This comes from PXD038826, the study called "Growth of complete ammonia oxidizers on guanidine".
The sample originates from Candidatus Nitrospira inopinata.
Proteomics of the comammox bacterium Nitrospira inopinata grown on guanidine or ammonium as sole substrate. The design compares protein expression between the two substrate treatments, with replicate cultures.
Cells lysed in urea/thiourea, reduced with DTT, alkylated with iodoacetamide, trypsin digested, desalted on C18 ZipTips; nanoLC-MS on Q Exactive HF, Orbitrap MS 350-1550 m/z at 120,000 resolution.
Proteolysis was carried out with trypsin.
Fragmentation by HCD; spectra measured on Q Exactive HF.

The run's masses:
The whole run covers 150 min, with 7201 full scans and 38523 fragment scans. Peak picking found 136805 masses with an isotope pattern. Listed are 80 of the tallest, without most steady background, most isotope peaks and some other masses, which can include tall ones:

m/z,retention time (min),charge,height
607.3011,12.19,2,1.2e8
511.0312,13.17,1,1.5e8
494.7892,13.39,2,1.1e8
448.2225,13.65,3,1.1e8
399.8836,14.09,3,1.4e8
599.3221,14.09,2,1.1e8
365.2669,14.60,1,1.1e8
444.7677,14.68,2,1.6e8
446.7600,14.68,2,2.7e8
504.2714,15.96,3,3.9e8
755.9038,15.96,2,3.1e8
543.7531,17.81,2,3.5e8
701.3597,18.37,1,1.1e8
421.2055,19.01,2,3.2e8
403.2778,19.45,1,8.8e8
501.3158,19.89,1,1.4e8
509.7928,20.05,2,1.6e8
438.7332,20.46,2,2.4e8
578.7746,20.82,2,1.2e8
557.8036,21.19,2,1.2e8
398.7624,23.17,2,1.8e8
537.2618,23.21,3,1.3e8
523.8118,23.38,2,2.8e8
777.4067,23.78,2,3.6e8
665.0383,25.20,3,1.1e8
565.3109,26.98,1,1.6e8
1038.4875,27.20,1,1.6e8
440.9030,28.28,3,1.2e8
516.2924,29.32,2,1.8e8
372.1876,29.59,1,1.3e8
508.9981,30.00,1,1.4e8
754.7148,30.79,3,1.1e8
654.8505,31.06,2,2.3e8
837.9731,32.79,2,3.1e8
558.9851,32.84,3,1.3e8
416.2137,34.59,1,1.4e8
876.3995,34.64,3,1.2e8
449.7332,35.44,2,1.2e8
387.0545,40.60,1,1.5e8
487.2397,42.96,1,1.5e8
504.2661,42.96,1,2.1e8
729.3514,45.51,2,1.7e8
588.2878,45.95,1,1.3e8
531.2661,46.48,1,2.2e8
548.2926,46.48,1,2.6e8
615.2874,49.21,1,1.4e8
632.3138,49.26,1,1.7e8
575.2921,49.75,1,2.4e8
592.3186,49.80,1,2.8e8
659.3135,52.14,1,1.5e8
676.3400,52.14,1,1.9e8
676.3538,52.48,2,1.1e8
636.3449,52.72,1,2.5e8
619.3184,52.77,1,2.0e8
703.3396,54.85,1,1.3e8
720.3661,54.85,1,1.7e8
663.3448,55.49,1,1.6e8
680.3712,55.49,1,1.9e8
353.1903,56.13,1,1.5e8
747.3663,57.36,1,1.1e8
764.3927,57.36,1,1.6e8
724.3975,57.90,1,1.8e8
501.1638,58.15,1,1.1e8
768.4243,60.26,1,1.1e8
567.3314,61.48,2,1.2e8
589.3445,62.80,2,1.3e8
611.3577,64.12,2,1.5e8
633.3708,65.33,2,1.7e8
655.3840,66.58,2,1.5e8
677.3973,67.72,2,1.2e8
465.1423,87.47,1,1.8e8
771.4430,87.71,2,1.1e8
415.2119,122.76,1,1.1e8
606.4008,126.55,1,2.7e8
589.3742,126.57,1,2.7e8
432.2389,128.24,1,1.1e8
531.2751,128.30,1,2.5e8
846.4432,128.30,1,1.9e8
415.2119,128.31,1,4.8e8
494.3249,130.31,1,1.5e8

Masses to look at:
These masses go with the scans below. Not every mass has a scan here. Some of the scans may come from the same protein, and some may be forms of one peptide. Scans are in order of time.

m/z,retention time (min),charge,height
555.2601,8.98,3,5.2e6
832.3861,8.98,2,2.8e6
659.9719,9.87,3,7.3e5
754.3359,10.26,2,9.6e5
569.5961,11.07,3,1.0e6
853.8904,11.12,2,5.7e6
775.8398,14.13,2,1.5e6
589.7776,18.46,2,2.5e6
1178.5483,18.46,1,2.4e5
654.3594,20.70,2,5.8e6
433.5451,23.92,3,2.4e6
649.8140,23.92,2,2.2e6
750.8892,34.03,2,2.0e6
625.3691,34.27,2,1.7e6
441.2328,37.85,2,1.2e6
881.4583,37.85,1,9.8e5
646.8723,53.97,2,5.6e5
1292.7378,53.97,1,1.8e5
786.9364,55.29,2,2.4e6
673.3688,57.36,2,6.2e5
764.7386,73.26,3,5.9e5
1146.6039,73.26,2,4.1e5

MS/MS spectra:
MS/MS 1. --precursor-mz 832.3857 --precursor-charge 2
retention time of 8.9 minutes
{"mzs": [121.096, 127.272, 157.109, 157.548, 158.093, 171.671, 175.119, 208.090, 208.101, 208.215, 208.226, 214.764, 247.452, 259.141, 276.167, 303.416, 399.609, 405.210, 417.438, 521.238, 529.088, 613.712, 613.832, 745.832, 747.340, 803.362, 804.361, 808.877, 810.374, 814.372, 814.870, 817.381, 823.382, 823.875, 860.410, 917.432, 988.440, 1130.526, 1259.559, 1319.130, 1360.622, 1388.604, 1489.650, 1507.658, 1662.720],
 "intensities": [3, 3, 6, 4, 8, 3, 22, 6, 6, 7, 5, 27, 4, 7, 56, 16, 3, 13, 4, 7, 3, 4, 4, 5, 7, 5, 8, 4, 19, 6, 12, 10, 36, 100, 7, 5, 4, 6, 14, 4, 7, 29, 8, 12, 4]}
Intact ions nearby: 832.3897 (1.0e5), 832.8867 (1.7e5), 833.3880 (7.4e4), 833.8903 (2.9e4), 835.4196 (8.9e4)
Fragment ions:
- y1 +R, 175.119
- y2 +T, 276.167
- y3 +E, 405.210
- y8, 860.410
- y9 +G, 917.432
- y17, 1507.658
- b9, 747.340
- b10 +G, 804.361
- b12 +PS, 988.440
- b14 +AA, 1130.526
- b15 +E, 1259.559
- b16 +E, 1388.604
- b17 +T, 1489.650
- y1-H2O, 157.109
- y1-NH3, 158.093
- y2-NH3, 259.141
- b13-H2O++, 521.238
- parent-H2O++, 823.382
- parent-NH3++, 823.875
Match: RGSGGSGTSGPSAAEETR [fairly high, 90%]

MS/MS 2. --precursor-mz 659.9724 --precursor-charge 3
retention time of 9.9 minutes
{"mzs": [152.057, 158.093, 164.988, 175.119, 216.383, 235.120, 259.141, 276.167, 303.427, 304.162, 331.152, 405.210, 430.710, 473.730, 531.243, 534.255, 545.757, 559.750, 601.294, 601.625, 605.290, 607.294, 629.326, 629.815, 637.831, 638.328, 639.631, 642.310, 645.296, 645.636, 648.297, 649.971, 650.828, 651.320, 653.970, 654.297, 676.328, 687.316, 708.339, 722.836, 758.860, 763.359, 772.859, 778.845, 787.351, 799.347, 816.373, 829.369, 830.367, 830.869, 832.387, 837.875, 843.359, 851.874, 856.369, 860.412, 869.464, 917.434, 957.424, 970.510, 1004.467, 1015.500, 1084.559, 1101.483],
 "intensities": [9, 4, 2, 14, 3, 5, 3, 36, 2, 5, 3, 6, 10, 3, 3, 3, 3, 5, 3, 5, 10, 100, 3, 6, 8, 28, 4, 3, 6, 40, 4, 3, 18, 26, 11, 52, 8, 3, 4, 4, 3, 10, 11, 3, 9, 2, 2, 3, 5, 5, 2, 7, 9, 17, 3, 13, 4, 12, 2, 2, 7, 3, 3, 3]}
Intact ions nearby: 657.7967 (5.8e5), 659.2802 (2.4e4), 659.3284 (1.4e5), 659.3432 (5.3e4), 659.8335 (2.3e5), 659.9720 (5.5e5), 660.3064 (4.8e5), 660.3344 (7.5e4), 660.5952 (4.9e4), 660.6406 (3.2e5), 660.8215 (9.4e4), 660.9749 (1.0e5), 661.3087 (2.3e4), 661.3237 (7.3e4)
Compared with scan 1, this peptide measures about 314.14 Da heavier. Shared peaks include that scan's y1, y2, y3, y8 and y9.
Fragment ions:
- y1 +R, 175.119
- y2 +T, 276.167
- y3 +E, 405.210
- y4 +E, 534.255
- y5 +A, 605.290
- y6 +A, 676.328
- y7 +S, 763.359
- y8 +P, 860.412
- y8++, 430.710
- y9 +G, 917.434
- y10 +S, 1004.467
- y18++, 832.387
- y19+++ +R, 607.294
- b8, 816.373
- b11++ +GTS, 531.243
- b12++ +G, 559.750
- b15++ +PSA, 687.316
- b16++ +A, 722.836
- b17++ +E, 787.351
- b18++ +E, 851.874
- y1-NH3, 158.093
- y2-NH3, 259.141
- b8-NH3, 799.347
- b9-NH3, 856.369
- b10-NH3, 957.424
- b17-NH3++, 778.845
- b18-NH3++, 843.359
- parent-H2O+++, 653.970
- parent-NH3+++, 654.297
Match: (carb)-DRRGSGGSGTSGPSAAEETR [medium, 80%] / none of these [very low, 20%]

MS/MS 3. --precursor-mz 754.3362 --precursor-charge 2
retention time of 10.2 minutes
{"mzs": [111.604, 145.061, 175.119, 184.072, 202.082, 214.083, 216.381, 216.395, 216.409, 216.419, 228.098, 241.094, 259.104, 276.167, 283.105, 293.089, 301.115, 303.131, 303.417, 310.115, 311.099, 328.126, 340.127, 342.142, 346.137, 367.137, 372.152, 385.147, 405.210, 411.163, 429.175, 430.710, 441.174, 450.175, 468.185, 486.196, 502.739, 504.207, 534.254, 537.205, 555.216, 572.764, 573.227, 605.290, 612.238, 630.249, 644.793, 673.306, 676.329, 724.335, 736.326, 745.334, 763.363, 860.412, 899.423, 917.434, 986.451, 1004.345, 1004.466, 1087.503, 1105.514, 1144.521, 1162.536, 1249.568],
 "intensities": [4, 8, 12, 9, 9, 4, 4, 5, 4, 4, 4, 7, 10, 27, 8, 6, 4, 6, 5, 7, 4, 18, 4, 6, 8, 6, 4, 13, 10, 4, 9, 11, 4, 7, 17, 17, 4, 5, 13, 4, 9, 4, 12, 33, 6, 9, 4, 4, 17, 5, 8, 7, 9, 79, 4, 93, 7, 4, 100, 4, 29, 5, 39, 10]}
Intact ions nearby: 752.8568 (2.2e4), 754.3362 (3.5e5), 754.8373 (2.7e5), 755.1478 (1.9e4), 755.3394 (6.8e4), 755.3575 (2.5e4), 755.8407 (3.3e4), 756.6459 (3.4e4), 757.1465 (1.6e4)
Against scan 1, this peptide measures about 156.10 Da lighter. The peaks in common include that scan's y1, y2, y3, y8 and y9.
Fragment ions:
- y1 +R, 175.119
- y2 +T, 276.167
- y3 +E, 405.210
- y4 +E, 534.254
- y5 +A, 605.290
- y6 +A, 676.329
- y7 +S, 763.363
- y8 +P, 860.412
- y8++, 430.710
- y9 +G, 917.434
- y10 +S, 1004.466
- y10++, 502.739
- y11 +T, 1105.514
- y12 +G, 1162.536
- y13 +S, 1249.568
- b2 +GS, 145.061
- b3 +G, 202.082
- b4 +G, 259.104
- b5 +S, 346.137
- b7 +GT, 504.207
- y9-H2O, 899.423
- y10-H2O, 986.451
- y11-H2O, 1087.503
- y12-H2O, 1144.521
- y12-H2O++, 572.764
- y14-H2O++, 644.793
- y15-H2O++, 673.306
- b3-H2O, 184.072
- b4-H2O, 241.094
- b5-H2O, 328.126
- b6-H2O, 385.147
- b7-H2O, 486.196
- b8-H2O, 573.227
- b9-H2O, 630.249
- parent-H2O++, 745.334
- int(GSGT), 303.131
Match: GSGGSGTSGPSAAEETR [high, 99%]

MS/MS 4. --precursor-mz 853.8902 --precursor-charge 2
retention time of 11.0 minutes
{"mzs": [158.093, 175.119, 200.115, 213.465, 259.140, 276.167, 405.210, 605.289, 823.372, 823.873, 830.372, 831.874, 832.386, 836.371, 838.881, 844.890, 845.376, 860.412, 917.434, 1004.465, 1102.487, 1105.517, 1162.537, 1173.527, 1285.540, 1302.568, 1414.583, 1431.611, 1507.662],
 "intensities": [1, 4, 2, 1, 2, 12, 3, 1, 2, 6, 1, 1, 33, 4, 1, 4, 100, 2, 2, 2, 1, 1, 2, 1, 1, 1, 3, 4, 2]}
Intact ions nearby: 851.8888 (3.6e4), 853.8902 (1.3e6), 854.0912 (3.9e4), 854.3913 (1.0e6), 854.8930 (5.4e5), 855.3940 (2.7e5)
Compared with scan 1, this peptide measures about 43.01 Da heavier. Shared peaks include scan 1's y1, y2, y3, y8, y9 and y17. Shifted by that mass: that scan's b14 to 1173.527, b15 to 1302.568, b16 to 1431.611.
Fragment ions:
- y1 +R, 175.119
- y2 +T, 276.167
- y3 +E, 405.210
- y5 +AE, 605.289
- y8 +PSA, 860.412
- y9 +G, 917.434
- y10 +S, 1004.465
- y11 +T, 1105.517
- y12 +G, 1162.537
- y17, 1507.662
- b1 +(carb)-R, 200.115
- b13, 1102.487
- b14 +A, 1173.527
- b15 +E, 1302.568
- b16 +E, 1431.611
- y1-NH3, 158.093
- y2-NH3, 259.140
- b15-NH3, 1285.540
- b16-NH3, 1414.583
- parent-H2O++, 844.890
- parent-NH3++, 845.376
Match: (carb)-RGSGGSGTSGPSAAEETR [fairly high, 90%]

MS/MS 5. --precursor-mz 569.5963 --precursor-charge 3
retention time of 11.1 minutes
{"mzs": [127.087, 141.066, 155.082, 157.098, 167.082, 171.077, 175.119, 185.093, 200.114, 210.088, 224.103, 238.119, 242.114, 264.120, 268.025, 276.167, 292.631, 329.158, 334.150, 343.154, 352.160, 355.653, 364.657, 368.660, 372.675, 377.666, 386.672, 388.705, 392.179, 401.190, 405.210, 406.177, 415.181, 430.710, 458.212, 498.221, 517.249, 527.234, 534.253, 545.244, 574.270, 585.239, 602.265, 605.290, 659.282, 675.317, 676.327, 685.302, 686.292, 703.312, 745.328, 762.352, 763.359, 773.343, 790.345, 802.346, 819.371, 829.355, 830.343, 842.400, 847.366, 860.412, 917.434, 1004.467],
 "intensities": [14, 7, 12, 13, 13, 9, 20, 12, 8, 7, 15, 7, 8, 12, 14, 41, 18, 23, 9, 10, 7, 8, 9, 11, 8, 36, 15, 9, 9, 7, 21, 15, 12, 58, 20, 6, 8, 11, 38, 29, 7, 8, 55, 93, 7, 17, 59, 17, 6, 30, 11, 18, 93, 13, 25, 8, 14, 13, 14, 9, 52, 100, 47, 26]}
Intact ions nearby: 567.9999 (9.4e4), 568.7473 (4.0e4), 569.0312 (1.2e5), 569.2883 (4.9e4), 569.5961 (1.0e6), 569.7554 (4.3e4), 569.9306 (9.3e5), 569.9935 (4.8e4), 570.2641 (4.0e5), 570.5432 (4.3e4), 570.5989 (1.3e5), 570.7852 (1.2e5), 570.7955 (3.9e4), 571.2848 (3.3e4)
The same neutral mass as scan 4, in a different charge state and at about the same time. Recurring here: scan 4's b1, y1, y2, y3, y5, y8, y9 and y10.
Fragment ions:
- y1 +R, 175.119
- y2 +T, 276.167
- y3 +E, 405.210
- y4 +E, 534.253
- y5 +A, 605.290
- y6 +A, 676.327
- y7 +S, 763.359
- y8 +P, 860.412
- y8++, 430.710
- y9 +G, 917.434
- y10 +S, 1004.467
- b1 +(carb)-R, 200.114
- b4 +GSG, 401.190
- b5 +G, 458.212
- b6 +S, 545.244
- b7 +G, 602.265
- b8 +T, 703.312
- b8++, 352.160
- b9 +S, 790.345
- b10 +G, 847.366
- y8-H2O, 842.400
- y17-H2O++, 745.328
- b6-H2O, 527.234
- b6-H2O++, 264.120
- b7-NH3, 585.239
- b7-H2O++, 292.631
- b8-H2O, 685.302
- b8-NH3, 686.292
- b8-H2O++, 343.154
- b9-H2O++, 386.672
- b10-H2O, 829.355
- b10-NH3, 830.343
- b10-H2O++, 415.181
- a6, 517.249
- a7, 574.270
- a8, 675.317
- a9, 762.352
- a10, 819.371
- int(GP-CO), 127.087
- int(GP), 155.082
- int(PS-CO), 157.098
- int(PS-H2O), 167.082
- int(PS), 185.093
- int(SGP-H2O), 224.103
- int(SGP), 242.114
Match: (carb)-RGSGGSGTSGPSAAEETR [fairly high, 90%]

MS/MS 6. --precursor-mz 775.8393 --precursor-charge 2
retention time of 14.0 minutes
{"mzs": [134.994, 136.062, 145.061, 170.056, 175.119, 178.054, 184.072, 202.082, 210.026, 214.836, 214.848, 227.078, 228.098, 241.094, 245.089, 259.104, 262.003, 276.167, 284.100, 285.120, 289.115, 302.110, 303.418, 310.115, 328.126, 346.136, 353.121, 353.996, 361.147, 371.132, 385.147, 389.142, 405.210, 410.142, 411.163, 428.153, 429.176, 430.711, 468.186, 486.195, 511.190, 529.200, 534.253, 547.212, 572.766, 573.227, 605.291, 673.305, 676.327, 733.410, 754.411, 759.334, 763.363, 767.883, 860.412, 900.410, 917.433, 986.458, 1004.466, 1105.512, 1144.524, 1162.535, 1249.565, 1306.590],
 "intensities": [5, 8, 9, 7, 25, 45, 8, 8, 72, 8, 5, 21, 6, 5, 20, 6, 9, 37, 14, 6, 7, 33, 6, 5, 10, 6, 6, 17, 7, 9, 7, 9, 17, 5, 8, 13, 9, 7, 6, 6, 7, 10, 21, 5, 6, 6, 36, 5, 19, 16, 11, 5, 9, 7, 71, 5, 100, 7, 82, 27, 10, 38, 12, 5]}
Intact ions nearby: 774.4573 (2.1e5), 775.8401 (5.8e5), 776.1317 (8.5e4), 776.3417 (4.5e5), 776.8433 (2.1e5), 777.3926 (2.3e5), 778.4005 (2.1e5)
Against scan 3, the neutral mass is about 43.01 Da heavier. Shared peaks include that scan's y7, y8, y8++, y9, y10, y11, y12 and y13. Shifted by that mass: scan 3's b3 to 245.089, b4 to 302.110, b5 to 389.142, b7 to 547.212.
Fragment ions:
- y1 +R, 175.119
- y2 +T, 276.167
- y3 +E, 405.210
- y4 +E, 534.253
- y5 +A, 605.291
- y6 +A, 676.327
- y7 +S, 763.363
- y8 +P, 860.412
- y8++, 430.711
- y9 +G, 917.433
- y10 +S, 1004.466
- y11 +T, 1105.512
- y12 +G, 1162.535
- y13 +S, 1249.565
- y14 +G, 1306.590
- b3 +(carb)-GSG, 245.089
- b4 +G, 302.110
- b5 +S, 389.142
- b7 +GT, 547.212
- y9-NH3, 900.410
- y10-H2O, 986.458
- y12-H2O, 1144.524
- y12-H2O++, 572.766
- y15-H2O++, 673.305
- b2-H2O, 170.056
- b3-H2O, 227.078
- b4-H2O, 284.100
- b5-H2O, 371.132
- b6-H2O, 428.153
- b7-H2O, 529.200
- a5, 361.147
- int(SG), 145.061
- int(SGG-H2O), 184.072
- int(SGG), 202.082
- int(GGSG), 259.104
- int(SGGS), 289.115
Match: (carb)-GSGGSGTSGPSAAEETR [medium, 80%] / none of these [very low, 20%]

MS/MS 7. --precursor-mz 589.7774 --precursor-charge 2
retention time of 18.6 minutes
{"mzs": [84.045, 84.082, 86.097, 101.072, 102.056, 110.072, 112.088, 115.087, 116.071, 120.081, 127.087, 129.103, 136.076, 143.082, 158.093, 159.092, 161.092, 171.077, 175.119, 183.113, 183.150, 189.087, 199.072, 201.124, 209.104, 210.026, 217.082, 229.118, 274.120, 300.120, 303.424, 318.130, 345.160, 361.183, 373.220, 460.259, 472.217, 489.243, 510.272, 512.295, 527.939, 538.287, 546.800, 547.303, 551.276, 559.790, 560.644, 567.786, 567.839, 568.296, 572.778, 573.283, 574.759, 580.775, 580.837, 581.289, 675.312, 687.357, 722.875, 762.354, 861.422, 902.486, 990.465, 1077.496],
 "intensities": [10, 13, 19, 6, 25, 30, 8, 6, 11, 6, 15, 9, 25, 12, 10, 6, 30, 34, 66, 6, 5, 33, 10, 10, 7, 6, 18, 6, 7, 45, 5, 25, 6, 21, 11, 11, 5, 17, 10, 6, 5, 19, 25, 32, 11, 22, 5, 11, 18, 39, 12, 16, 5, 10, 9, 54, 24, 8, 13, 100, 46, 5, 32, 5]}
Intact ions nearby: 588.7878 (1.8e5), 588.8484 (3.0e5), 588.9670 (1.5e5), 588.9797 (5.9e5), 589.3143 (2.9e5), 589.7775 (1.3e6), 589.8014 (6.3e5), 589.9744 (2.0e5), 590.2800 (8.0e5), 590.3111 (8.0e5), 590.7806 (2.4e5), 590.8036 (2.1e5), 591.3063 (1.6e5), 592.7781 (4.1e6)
Fragment ions:
- y1 +R, 175.119
- y3 +GE, 361.183
- y4 +Q, 489.243
- y6 +SW, 762.354
- y7 +V, 861.422
- y8 +E, 990.465
- y9 +S, 1077.496
- b2 +TS, 189.087
- b3 +E, 318.130
- y1-NH3, 158.093
- y4-NH3, 472.217
- b2-H2O, 171.077
- b3-H2O, 300.120
- a2, 161.092
- parent-H2O++, 580.775
- int(SE-H2O), 199.072
- int(EV-CO), 201.124
- int(SE), 217.082
- int(EV), 229.118
- int(SW), 274.120
- immonium E-H2O, 84.045
- immonium Q, 101.072
- immonium E, 102.056
- immonium R-NH3, 112.088
- immonium W, 159.092
Match: TSEVSWQGER [high, 99%]

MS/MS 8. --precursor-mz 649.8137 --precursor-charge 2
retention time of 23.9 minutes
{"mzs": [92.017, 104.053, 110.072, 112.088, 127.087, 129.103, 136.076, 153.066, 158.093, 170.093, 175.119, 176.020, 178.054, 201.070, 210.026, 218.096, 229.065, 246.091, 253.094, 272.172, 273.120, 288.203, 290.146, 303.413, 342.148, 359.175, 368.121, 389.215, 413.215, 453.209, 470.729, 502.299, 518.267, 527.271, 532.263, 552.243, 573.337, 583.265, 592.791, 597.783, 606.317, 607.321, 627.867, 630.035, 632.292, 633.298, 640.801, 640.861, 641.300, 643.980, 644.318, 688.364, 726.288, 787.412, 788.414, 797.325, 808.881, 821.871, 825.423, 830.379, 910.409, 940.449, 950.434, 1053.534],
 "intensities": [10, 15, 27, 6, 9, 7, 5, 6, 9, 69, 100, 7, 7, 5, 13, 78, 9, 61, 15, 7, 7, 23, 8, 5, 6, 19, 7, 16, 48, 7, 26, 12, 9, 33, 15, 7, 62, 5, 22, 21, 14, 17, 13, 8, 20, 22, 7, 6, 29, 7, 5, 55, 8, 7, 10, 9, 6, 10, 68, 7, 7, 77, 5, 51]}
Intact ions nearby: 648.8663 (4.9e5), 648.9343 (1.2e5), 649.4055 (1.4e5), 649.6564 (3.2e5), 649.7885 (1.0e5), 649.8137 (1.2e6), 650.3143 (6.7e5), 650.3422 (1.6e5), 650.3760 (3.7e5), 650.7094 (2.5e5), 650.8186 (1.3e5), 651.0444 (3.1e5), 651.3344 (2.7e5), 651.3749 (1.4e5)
Fragment ions:
- y1 +R, 175.119
- y2 +D, 290.146
- y3 +V, 389.215
- y4 +I, 502.299
- y5 +A, 573.337
- y6 +D, 688.364
- y7 +H, 825.423
- y7++, 413.215
- y8 +D, 940.449
- y8++, 470.729
- y9 +L, 1053.534
- y9++, 527.271
- y10++ +M, 592.791
- b2 +NM, 246.091
- b3 +L, 359.175
- b6 +DHD, 726.288
- b7 +A, 797.325
- b8 +I, 910.409
- y1-NH3, 158.093
- y2-NH3, 273.120
- y9-H2O++, 518.267
- b2-NH3, 229.065
- b3-NH3, 342.148
- a2, 218.096
- parent-H2O++, 640.801
- parent-NH3++, 641.300
- int(DH), 253.094
- int(DHD), 368.121
- immonium M, 104.053
- immonium H, 110.072
- immonium R-NH3, 112.088
Match: NMLDHDAIVDR [high, 99%]

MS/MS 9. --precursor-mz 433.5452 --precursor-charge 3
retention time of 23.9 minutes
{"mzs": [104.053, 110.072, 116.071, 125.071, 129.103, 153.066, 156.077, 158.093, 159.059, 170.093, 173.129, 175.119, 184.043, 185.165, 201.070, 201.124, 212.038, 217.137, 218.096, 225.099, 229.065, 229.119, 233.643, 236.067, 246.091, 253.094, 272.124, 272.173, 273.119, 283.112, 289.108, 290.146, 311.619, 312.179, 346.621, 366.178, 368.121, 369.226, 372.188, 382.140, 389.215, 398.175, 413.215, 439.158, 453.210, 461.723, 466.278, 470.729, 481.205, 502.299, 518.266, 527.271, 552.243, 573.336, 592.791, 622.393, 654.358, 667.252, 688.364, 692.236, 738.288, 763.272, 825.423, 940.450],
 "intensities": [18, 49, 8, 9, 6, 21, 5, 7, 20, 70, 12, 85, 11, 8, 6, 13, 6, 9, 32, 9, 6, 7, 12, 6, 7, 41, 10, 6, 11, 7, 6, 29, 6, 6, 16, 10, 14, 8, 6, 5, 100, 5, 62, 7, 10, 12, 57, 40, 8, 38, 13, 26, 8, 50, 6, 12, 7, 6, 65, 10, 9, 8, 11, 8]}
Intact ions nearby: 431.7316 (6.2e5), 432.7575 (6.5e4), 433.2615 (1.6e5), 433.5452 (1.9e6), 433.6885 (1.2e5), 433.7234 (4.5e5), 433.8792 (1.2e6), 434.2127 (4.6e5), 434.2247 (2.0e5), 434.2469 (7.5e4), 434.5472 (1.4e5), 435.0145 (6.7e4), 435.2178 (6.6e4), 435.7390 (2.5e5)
The same neutral mass as scan 8, in a different charge state and at about the same time. The peaks in common include scan 8's y5, y6, y7, y7++, y8, y8++, y9++ and y10++.
Fragment ions:
- y1 +R, 175.119
- y2 +D, 290.146
- y3 +V, 389.215
- y4 +I, 502.299
- y5 +A, 573.336
- y6 +D, 688.364
- y7 +H, 825.423
- y7++, 413.215
- y8 +D, 940.450
- y8++, 470.729
- y9++ +L, 527.271
- y10++ +M, 592.791
- b2 +NM, 246.091
- y1-NH3, 158.093
- y2-NH3, 273.119
- y3-NH3, 372.188
- y8-H2O++, 461.723
- y9-H2O++, 518.266
- b2-NH3, 229.065
- a2, 218.096
- int(LD-CO), 201.124
- int(DH-CO), 225.099
- int(LD), 229.119
- int(DH), 253.094
- int(LDH), 366.178
- int(DHD), 368.121
- int(DHDA), 439.158
- int(LDHD), 481.205
- immonium M, 104.053
- immonium H, 110.072
Match: NMLDHDAIVDR [high, 99%]

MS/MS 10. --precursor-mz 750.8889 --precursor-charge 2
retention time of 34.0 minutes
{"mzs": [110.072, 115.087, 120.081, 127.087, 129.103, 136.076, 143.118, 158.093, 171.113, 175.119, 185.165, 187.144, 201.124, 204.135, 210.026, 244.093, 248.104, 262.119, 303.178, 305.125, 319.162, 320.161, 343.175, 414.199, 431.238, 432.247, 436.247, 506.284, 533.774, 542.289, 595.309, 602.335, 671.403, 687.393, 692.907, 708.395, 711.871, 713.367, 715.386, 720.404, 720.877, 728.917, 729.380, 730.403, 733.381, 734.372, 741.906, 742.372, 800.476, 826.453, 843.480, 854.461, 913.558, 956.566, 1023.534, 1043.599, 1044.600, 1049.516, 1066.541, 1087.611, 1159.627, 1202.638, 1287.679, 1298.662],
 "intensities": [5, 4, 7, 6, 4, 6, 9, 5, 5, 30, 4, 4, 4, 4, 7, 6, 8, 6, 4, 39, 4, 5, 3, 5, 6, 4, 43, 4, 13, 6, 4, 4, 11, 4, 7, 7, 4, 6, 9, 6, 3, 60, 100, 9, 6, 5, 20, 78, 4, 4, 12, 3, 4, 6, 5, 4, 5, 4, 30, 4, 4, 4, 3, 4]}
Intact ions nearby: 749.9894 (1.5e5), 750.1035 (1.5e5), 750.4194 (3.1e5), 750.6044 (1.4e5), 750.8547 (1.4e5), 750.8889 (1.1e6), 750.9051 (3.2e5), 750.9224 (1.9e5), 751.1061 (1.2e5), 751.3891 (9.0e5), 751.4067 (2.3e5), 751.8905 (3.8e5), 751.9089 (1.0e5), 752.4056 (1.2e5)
Fragment ions:
- y1 +R, 175.119
- y7, 715.386
- y8++ +R, 436.247
- y10++ +PD, 542.289
- b2 +(carb)-GF, 248.104
- b3 +G, 305.125
- y1-NH3, 158.093
- y3-NH3, 343.175
- y8-NH3, 854.461
- y10-NH3, 1066.541
- y10-NH3++, 533.774
- parent-NH3++, 742.372
- immonium F, 120.081
Match: (carb)-GFGLPDRGGIQNAR [low, 40%] / none of these [low, 60%]

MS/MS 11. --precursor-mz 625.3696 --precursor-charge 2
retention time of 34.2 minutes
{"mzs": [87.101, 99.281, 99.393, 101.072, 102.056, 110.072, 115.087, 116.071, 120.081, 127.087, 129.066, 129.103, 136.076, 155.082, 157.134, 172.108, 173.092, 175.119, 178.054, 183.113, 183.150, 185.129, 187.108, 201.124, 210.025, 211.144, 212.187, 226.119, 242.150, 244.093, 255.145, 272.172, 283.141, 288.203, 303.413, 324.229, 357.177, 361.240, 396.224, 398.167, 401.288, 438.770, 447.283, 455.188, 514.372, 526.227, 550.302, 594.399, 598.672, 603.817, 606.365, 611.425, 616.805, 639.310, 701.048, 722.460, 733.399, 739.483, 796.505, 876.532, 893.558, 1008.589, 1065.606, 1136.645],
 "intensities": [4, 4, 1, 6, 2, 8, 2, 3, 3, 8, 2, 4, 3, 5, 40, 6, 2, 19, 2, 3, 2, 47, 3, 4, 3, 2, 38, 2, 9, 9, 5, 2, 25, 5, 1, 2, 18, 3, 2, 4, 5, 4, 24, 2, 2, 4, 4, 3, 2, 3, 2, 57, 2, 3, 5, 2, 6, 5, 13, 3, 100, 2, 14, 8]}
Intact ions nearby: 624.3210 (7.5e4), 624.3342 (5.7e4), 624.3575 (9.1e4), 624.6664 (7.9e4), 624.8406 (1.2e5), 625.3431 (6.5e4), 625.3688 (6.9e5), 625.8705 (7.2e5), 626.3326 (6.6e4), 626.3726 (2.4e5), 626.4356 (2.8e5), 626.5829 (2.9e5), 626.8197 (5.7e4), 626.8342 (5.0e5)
Fragment ions:
- y1 +R, 175.119
- y2 +L, 288.203
- y3 +L, 401.288
- y4 +I, 514.372
- y5 +P, 611.425
- y6 +Q, 739.483
- y7 +G, 796.505
- y8 +P, 893.558
- y8++, 447.283
- y9 +D, 1008.589
- y10 +G, 1065.606
- y11 +A, 1136.645
- b2 +IA, 185.129
- b3 +G, 242.150
- b4 +D, 357.177
- b7 +PGQ, 639.310
- y5-NH3, 594.399
- y6-NH3, 722.460
- y8-NH3, 876.532
- y8-NH3++, 438.770
- a2, 157.134
- int(PG-CO), 127.087
- int(AG), 129.066
- int(PG), 155.082
- int(PI-CO), 183.150
- int(PI), 211.144
- int(QP), 226.119
- int(AGD), 244.093
- int(PGQ), 283.141
- int(PIL), 324.229
- int(GQPI), 396.224
- int(DPGQ), 398.167
- int(PGQPIL), 606.365
- immonium Q, 101.072
Match: IAGDPGQPILLR [high, 99%]

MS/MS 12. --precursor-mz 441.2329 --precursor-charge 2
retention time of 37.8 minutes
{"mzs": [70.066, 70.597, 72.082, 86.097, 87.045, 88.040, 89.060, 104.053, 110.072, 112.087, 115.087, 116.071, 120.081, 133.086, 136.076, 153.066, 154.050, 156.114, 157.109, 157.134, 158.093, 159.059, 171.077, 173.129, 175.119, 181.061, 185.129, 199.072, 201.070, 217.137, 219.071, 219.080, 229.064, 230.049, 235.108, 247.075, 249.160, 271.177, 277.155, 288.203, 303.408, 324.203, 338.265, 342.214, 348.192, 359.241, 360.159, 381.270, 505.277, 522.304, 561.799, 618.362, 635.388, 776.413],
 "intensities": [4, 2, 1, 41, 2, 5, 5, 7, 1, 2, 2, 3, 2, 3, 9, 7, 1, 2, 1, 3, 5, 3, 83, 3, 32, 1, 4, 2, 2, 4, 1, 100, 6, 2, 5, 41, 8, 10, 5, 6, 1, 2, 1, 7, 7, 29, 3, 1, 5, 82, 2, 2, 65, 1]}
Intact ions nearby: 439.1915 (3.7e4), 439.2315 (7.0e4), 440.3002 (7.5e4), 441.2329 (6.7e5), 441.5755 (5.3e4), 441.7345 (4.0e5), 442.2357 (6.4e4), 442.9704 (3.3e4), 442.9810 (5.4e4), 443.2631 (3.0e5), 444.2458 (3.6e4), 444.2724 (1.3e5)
Fragment ions:
- y1 +R, 175.119
- y2 +L, 288.203
- y3 +A, 359.241
- y4 +Y, 522.304
- y5 +L, 635.388
- b2 +DM, 247.075
- b3 +L, 360.159
- y1-H2O, 157.109
- y1-NH3, 158.093
- y2-NH3, 271.177
- y3-NH3, 342.214
- y4-NH3, 505.277
- y5-NH3, 618.362
- b2-H2O, 229.064
- a1, 88.040
- a2, 219.080
- int(AL-CO), 157.134
- int(AL), 185.129
- int(YA), 235.108
- int(LY-CO), 249.160
- int(LY), 277.155
- int(LYA), 348.192
- immonium L/I, 86.097
- immonium M, 104.053
- immonium R-NH3, 112.087
- immonium Y, 136.076
Match: DMLYALR [high, 99%]

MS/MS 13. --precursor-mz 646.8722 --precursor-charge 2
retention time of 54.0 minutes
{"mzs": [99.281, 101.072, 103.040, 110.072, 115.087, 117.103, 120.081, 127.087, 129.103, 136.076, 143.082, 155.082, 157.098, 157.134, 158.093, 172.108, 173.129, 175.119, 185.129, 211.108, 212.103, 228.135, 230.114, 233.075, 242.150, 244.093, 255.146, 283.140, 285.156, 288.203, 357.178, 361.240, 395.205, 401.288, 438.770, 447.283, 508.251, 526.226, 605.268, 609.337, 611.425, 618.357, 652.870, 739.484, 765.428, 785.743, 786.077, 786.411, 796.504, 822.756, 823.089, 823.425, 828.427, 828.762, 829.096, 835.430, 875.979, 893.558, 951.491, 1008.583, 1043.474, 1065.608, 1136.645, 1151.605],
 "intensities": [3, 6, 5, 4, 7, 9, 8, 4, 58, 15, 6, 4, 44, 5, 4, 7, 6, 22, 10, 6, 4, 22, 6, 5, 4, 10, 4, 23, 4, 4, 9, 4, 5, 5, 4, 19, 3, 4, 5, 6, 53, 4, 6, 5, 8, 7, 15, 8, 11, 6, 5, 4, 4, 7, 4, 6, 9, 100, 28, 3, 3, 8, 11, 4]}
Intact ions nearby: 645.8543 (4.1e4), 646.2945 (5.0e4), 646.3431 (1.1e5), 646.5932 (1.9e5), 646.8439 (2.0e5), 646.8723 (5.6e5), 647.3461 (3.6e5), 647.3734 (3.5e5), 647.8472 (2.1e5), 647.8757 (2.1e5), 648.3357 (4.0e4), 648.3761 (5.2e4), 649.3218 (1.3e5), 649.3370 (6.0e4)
Relative to scan 11, this peptide measures about 43.01 Da heavier. The peaks in common include scan 11's y5, y6, y7, y8, y8++, y9, y10 and y11. Moved by the same mass: scan 11's b2 to 228.135, b3 to 285.156.
Fragment ions:
- y1 +R, 175.119
- y2 +L, 288.203
- y3 +L, 401.288
- y5 +PI, 611.425
- y6 +Q, 739.484
- y7 +G, 796.504
- y8 +P, 893.558
- y8++, 447.283
- y9 +D, 1008.583
- y10 +G, 1065.608
- y11 +A, 1136.645
- b1 +(carb)-I, 157.098
- b2 +A, 228.135
- b3 +G, 285.156
- y1-NH3, 158.093
- y8-NH3++, 438.770
- a1, 129.103
- int(PG-CO), 127.087
- int(PG), 155.082
- int(AGD), 244.093
- int(PGQ), 283.140
- immonium Q, 101.072
Match: (carb)-IAGDPGQPILLR [fairly high, 90%]

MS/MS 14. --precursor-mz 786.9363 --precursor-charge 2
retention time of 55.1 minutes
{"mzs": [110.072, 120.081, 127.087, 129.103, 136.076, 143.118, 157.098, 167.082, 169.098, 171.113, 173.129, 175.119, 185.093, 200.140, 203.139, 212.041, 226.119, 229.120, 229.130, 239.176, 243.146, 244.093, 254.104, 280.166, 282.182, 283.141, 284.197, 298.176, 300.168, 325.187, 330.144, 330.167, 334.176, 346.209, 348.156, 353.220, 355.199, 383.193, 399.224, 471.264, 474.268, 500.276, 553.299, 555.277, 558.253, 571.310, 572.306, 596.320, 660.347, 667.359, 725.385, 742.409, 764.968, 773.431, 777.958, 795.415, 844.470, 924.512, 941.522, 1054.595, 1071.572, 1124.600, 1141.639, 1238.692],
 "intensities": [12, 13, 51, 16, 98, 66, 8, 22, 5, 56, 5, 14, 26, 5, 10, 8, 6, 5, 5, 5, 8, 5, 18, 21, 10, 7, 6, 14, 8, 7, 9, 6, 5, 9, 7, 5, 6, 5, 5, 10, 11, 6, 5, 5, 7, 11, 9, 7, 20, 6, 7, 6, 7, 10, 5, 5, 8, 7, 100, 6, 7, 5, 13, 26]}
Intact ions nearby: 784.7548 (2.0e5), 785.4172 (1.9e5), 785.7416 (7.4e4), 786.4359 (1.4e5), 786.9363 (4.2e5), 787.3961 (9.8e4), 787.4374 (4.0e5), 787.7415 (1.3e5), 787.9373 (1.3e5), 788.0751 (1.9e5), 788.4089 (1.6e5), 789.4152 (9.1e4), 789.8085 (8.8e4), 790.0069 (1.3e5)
Fragment ions:
- y4, 346.209
- y5 +Q, 474.268
- y6 +W, 660.347
- y7 +L, 773.431
- y8 +A, 844.470
- y9 +P, 941.522
- y9++, 471.264
- y11 +SL, 1141.639
- y12 +P, 1238.692
- b2 +GI, 171.113
- b3 +Y, 334.176
- y1-H2O, 129.103
- y2-H2O, 200.140
- a2, 143.118
- int(PS-CO), 157.098
- int(PS-H2O), 167.082
- int(PA), 169.098
- int(PS), 185.093
- int(PSL-H2O), 280.166
- int(LPA), 282.182
- int(PSL), 298.176
- int(LW), 300.168
- int(YPS-H2O), 330.144
- int(YPS), 348.156
- int(PALWQ), 596.320
- int(PALWQA), 667.359
- immonium Y, 136.076
Match: GIYPSLPALWQAGAK with an M+1 precursor [high, 99%]

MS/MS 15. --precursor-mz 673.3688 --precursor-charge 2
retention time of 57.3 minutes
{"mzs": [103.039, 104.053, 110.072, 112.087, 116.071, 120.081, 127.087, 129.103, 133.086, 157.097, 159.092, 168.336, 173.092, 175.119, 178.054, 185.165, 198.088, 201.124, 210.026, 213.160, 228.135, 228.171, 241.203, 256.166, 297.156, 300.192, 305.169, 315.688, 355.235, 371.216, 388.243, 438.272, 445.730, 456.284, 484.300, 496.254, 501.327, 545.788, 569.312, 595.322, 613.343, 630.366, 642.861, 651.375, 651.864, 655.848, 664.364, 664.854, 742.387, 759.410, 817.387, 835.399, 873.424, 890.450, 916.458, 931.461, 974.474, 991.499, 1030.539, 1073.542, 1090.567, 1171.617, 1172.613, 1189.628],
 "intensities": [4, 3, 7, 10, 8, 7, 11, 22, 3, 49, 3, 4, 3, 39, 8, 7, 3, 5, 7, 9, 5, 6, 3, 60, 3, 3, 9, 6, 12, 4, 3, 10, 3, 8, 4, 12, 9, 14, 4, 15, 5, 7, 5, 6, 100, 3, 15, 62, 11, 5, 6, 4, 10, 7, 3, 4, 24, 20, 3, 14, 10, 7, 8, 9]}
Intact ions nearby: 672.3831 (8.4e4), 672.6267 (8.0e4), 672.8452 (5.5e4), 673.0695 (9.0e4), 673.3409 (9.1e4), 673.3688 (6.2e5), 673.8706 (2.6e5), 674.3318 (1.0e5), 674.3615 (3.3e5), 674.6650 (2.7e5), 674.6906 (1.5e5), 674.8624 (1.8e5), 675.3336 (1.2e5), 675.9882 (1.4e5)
Fragment ions:
- y1 +R, 175.119
- y3 +GR, 388.243
- y4 +L, 501.327
- y5 +E, 630.366
- y5++, 315.688
- y6 +E, 759.410
- y7 +M, 890.450
- y7++, 445.730
- y8 +T, 991.499
- y8++, 496.254
- y9 +V, 1090.567
- y9++, 545.788
- y10 +V, 1189.628
- y10++, 595.322
- b1 +(carb)-L, 157.097
- b2 +V, 256.166
- b3 +V, 355.235
- b4 +T, 456.284
- b10, 1171.617
- y3-NH3, 371.216
- y4-NH3, 484.300
- y5-NH3, 613.343
- y6-NH3, 742.387
- y7-NH3, 873.424
- y8-NH3, 974.474
- y9-NH3, 1073.542
- y10-NH3, 1172.613
- b4-H2O, 438.272
- b5-H2O, 569.312
- a1, 129.103
- a2, 228.171
- parent-H2O++, 664.364
- parent-NH3++, 664.854
- int(VT), 201.124
- int(VVT), 300.192
- immonium M, 104.053
- immonium R-NH3, 112.087
Match: (carb)-LVVTMEELGRR [fairly high, 90%]

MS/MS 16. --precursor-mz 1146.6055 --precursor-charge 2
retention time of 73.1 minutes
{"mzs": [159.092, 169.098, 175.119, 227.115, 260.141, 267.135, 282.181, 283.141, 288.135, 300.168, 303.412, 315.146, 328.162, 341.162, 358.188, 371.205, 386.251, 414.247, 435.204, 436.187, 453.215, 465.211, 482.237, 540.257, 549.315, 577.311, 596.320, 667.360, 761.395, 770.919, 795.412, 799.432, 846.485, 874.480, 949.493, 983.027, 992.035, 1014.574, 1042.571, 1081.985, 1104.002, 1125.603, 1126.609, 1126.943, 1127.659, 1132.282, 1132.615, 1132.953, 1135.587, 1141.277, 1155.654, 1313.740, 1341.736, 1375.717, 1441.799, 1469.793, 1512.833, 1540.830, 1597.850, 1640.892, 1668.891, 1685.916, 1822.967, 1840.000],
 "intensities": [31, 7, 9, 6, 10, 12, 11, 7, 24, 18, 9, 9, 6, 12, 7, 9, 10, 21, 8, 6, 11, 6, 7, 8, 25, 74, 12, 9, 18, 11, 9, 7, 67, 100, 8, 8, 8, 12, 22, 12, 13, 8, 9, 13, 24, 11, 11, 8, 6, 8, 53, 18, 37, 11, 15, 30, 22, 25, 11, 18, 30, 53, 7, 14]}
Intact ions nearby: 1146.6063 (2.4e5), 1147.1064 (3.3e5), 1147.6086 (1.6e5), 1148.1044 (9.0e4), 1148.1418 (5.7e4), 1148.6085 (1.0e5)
Fragment ions:
- y2 +TF, 267.135
- y3 +W, 453.215
- b4, 414.247
- b5 +Y, 577.311
- b7 +PS, 761.395
- b8 +L, 874.480
- b10 +PA, 1042.571
- b11 +L, 1155.654
- b12 +W, 1341.736
- b13 +Q, 1469.793
- b14 +A, 1540.830
- b14++, 770.919
- b15 +G, 1597.850
- b15++, 799.432
- b16 +A, 1668.891
- b17 +K(carb), 1840.000
- y3-H2O, 435.204
- b2-NH3, 227.115
- b17-NH3, 1822.967
- a4, 386.251
- a5, 549.315
- a8, 846.485
- a10, 1014.574
- a11, 1127.659
- a12, 1313.740
- a13, 1441.799
- a14, 1512.833
- a16, 1640.892
- int(PA), 169.098
- int(WT-CO), 260.141
- int(LPA), 282.181
- int(WT), 288.135
- int(GAK(carb)), 300.168
- int(WQ), 315.146
- int(QAGA), 328.162
- int(K(carb)W), 358.188
- int(AGAK(carb)), 371.205
- int(PALWQ), 596.320
- int(PALWQA), 667.360
- immonium W, 159.092
Match: SRGIYPSLPALWQAGAK(carb)WTF [fairly high, 90%]

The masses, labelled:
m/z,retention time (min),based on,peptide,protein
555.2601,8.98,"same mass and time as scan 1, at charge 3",RGSGGSGTSGPSAAEETR,DUF1844 domain-containing protein (A0A0S4KRV4)
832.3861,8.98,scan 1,RGSGGSGTSGPSAAEETR,DUF1844 domain-containing protein (A0A0S4KRV4)
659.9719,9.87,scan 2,(carb)-DRRGSGGSGTSGPSAAEETR (uncertain),"DUF1844 domain-containing protein (A0A0S4KRV4), if the peptide is right"
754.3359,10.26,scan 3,GSGGSGTSGPSAAEETR,DUF1844 domain-containing protein (A0A0S4KRV4)
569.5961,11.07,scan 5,(carb)-RGSGGSGTSGPSAAEETR,DUF1844 domain-containing protein (A0A0S4KRV4)
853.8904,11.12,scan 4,(carb)-RGSGGSGTSGPSAAEETR,DUF1844 domain-containing protein (A0A0S4KRV4)
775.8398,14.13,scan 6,(carb)-GSGGSGTSGPSAAEETR (uncertain),"DUF1844 domain-containing protein (A0A0S4KRV4), if the peptide is right"
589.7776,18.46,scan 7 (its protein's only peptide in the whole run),TSEVSWQGER,Putative Type IV pilin PilA (A0A0S4KZ05) (rests on one peptide)
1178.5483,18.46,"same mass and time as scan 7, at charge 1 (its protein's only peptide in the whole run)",TSEVSWQGER,Putative Type IV pilin PilA (A0A0S4KZ05) (rests on one peptide)
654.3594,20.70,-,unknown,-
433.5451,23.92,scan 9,NMLDHDAIVDR,Putative Iron(III) dicitrate transport protein FecA (A0A0S4KUJ1)
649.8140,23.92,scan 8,NMLDHDAIVDR,Putative Iron(III) dicitrate transport protein FecA (A0A0S4KUJ1)
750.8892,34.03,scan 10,(carb)-GFGLPDRGGIQNAR (only a guess),"HTH luxR-type domain-containing protein (A0A0S4KXY2), if the peptide is right"
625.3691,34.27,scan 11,IAGDPGQPILLR,HTH luxR-type domain-containing protein (A0A0S4KXY2)
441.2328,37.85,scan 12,DMLYALR,DUF1844 domain-containing protein (A0A0S4KRV4)
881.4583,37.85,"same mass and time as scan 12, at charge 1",DMLYALR,DUF1844 domain-containing protein (A0A0S4KRV4)
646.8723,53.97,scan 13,(carb)-IAGDPGQPILLR,HTH luxR-type domain-containing protein (A0A0S4KXY2)
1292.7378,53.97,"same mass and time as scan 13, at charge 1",(carb)-IAGDPGQPILLR,HTH luxR-type domain-containing protein (A0A0S4KXY2)
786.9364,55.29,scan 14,GIYPSLPALWQAGAK with an M+1 precursor,Putative Iron(III) dicitrate transport protein FecA (A0A0S4KUJ1)
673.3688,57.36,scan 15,(carb)-LVVTMEELGRR,HTH luxR-type domain-containing protein (A0A0S4KXY2)
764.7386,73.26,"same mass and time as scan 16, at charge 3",SRGIYPSLPALWQAGAK(carb)WTF,Putative Iron(III) dicitrate transport protein FecA (A0A0S4KUJ1)
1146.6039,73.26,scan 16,SRGIYPSLPALWQAGAK(carb)WTF,Putative Iron(III) dicitrate transport protein FecA (A0A0S4KUJ1)

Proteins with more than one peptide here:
- Scans 1, 3, 4, 5 and 12: 3 peptides of DUF1844 domain-containing protein (NITINOP_2229, A0A0S4KRV4, Candidatus Nitrospira). These scans cover residues 14-31 and 114-120 of its 130 residues. Scans 2 and 6 may belong here too.
- Scans 8, 9, 14 and 16: 3 peptides of Putative Iron(III) dicitrate transport protein FecA (NITINOP_1884, A0A0S4KUJ1, Candidatus Nitrospira). These scans cover residues 760-790 of its 790 residues.
- Scans 11, 13 and 15: 2 peptides of HTH luxR-type domain-containing protein (NITINOP_2383, A0A0S4KXY2, Candidatus Nitrospira). These scans cover residues 95-106 and 121-131 of its 202 residues. Scan 10 may belong here too.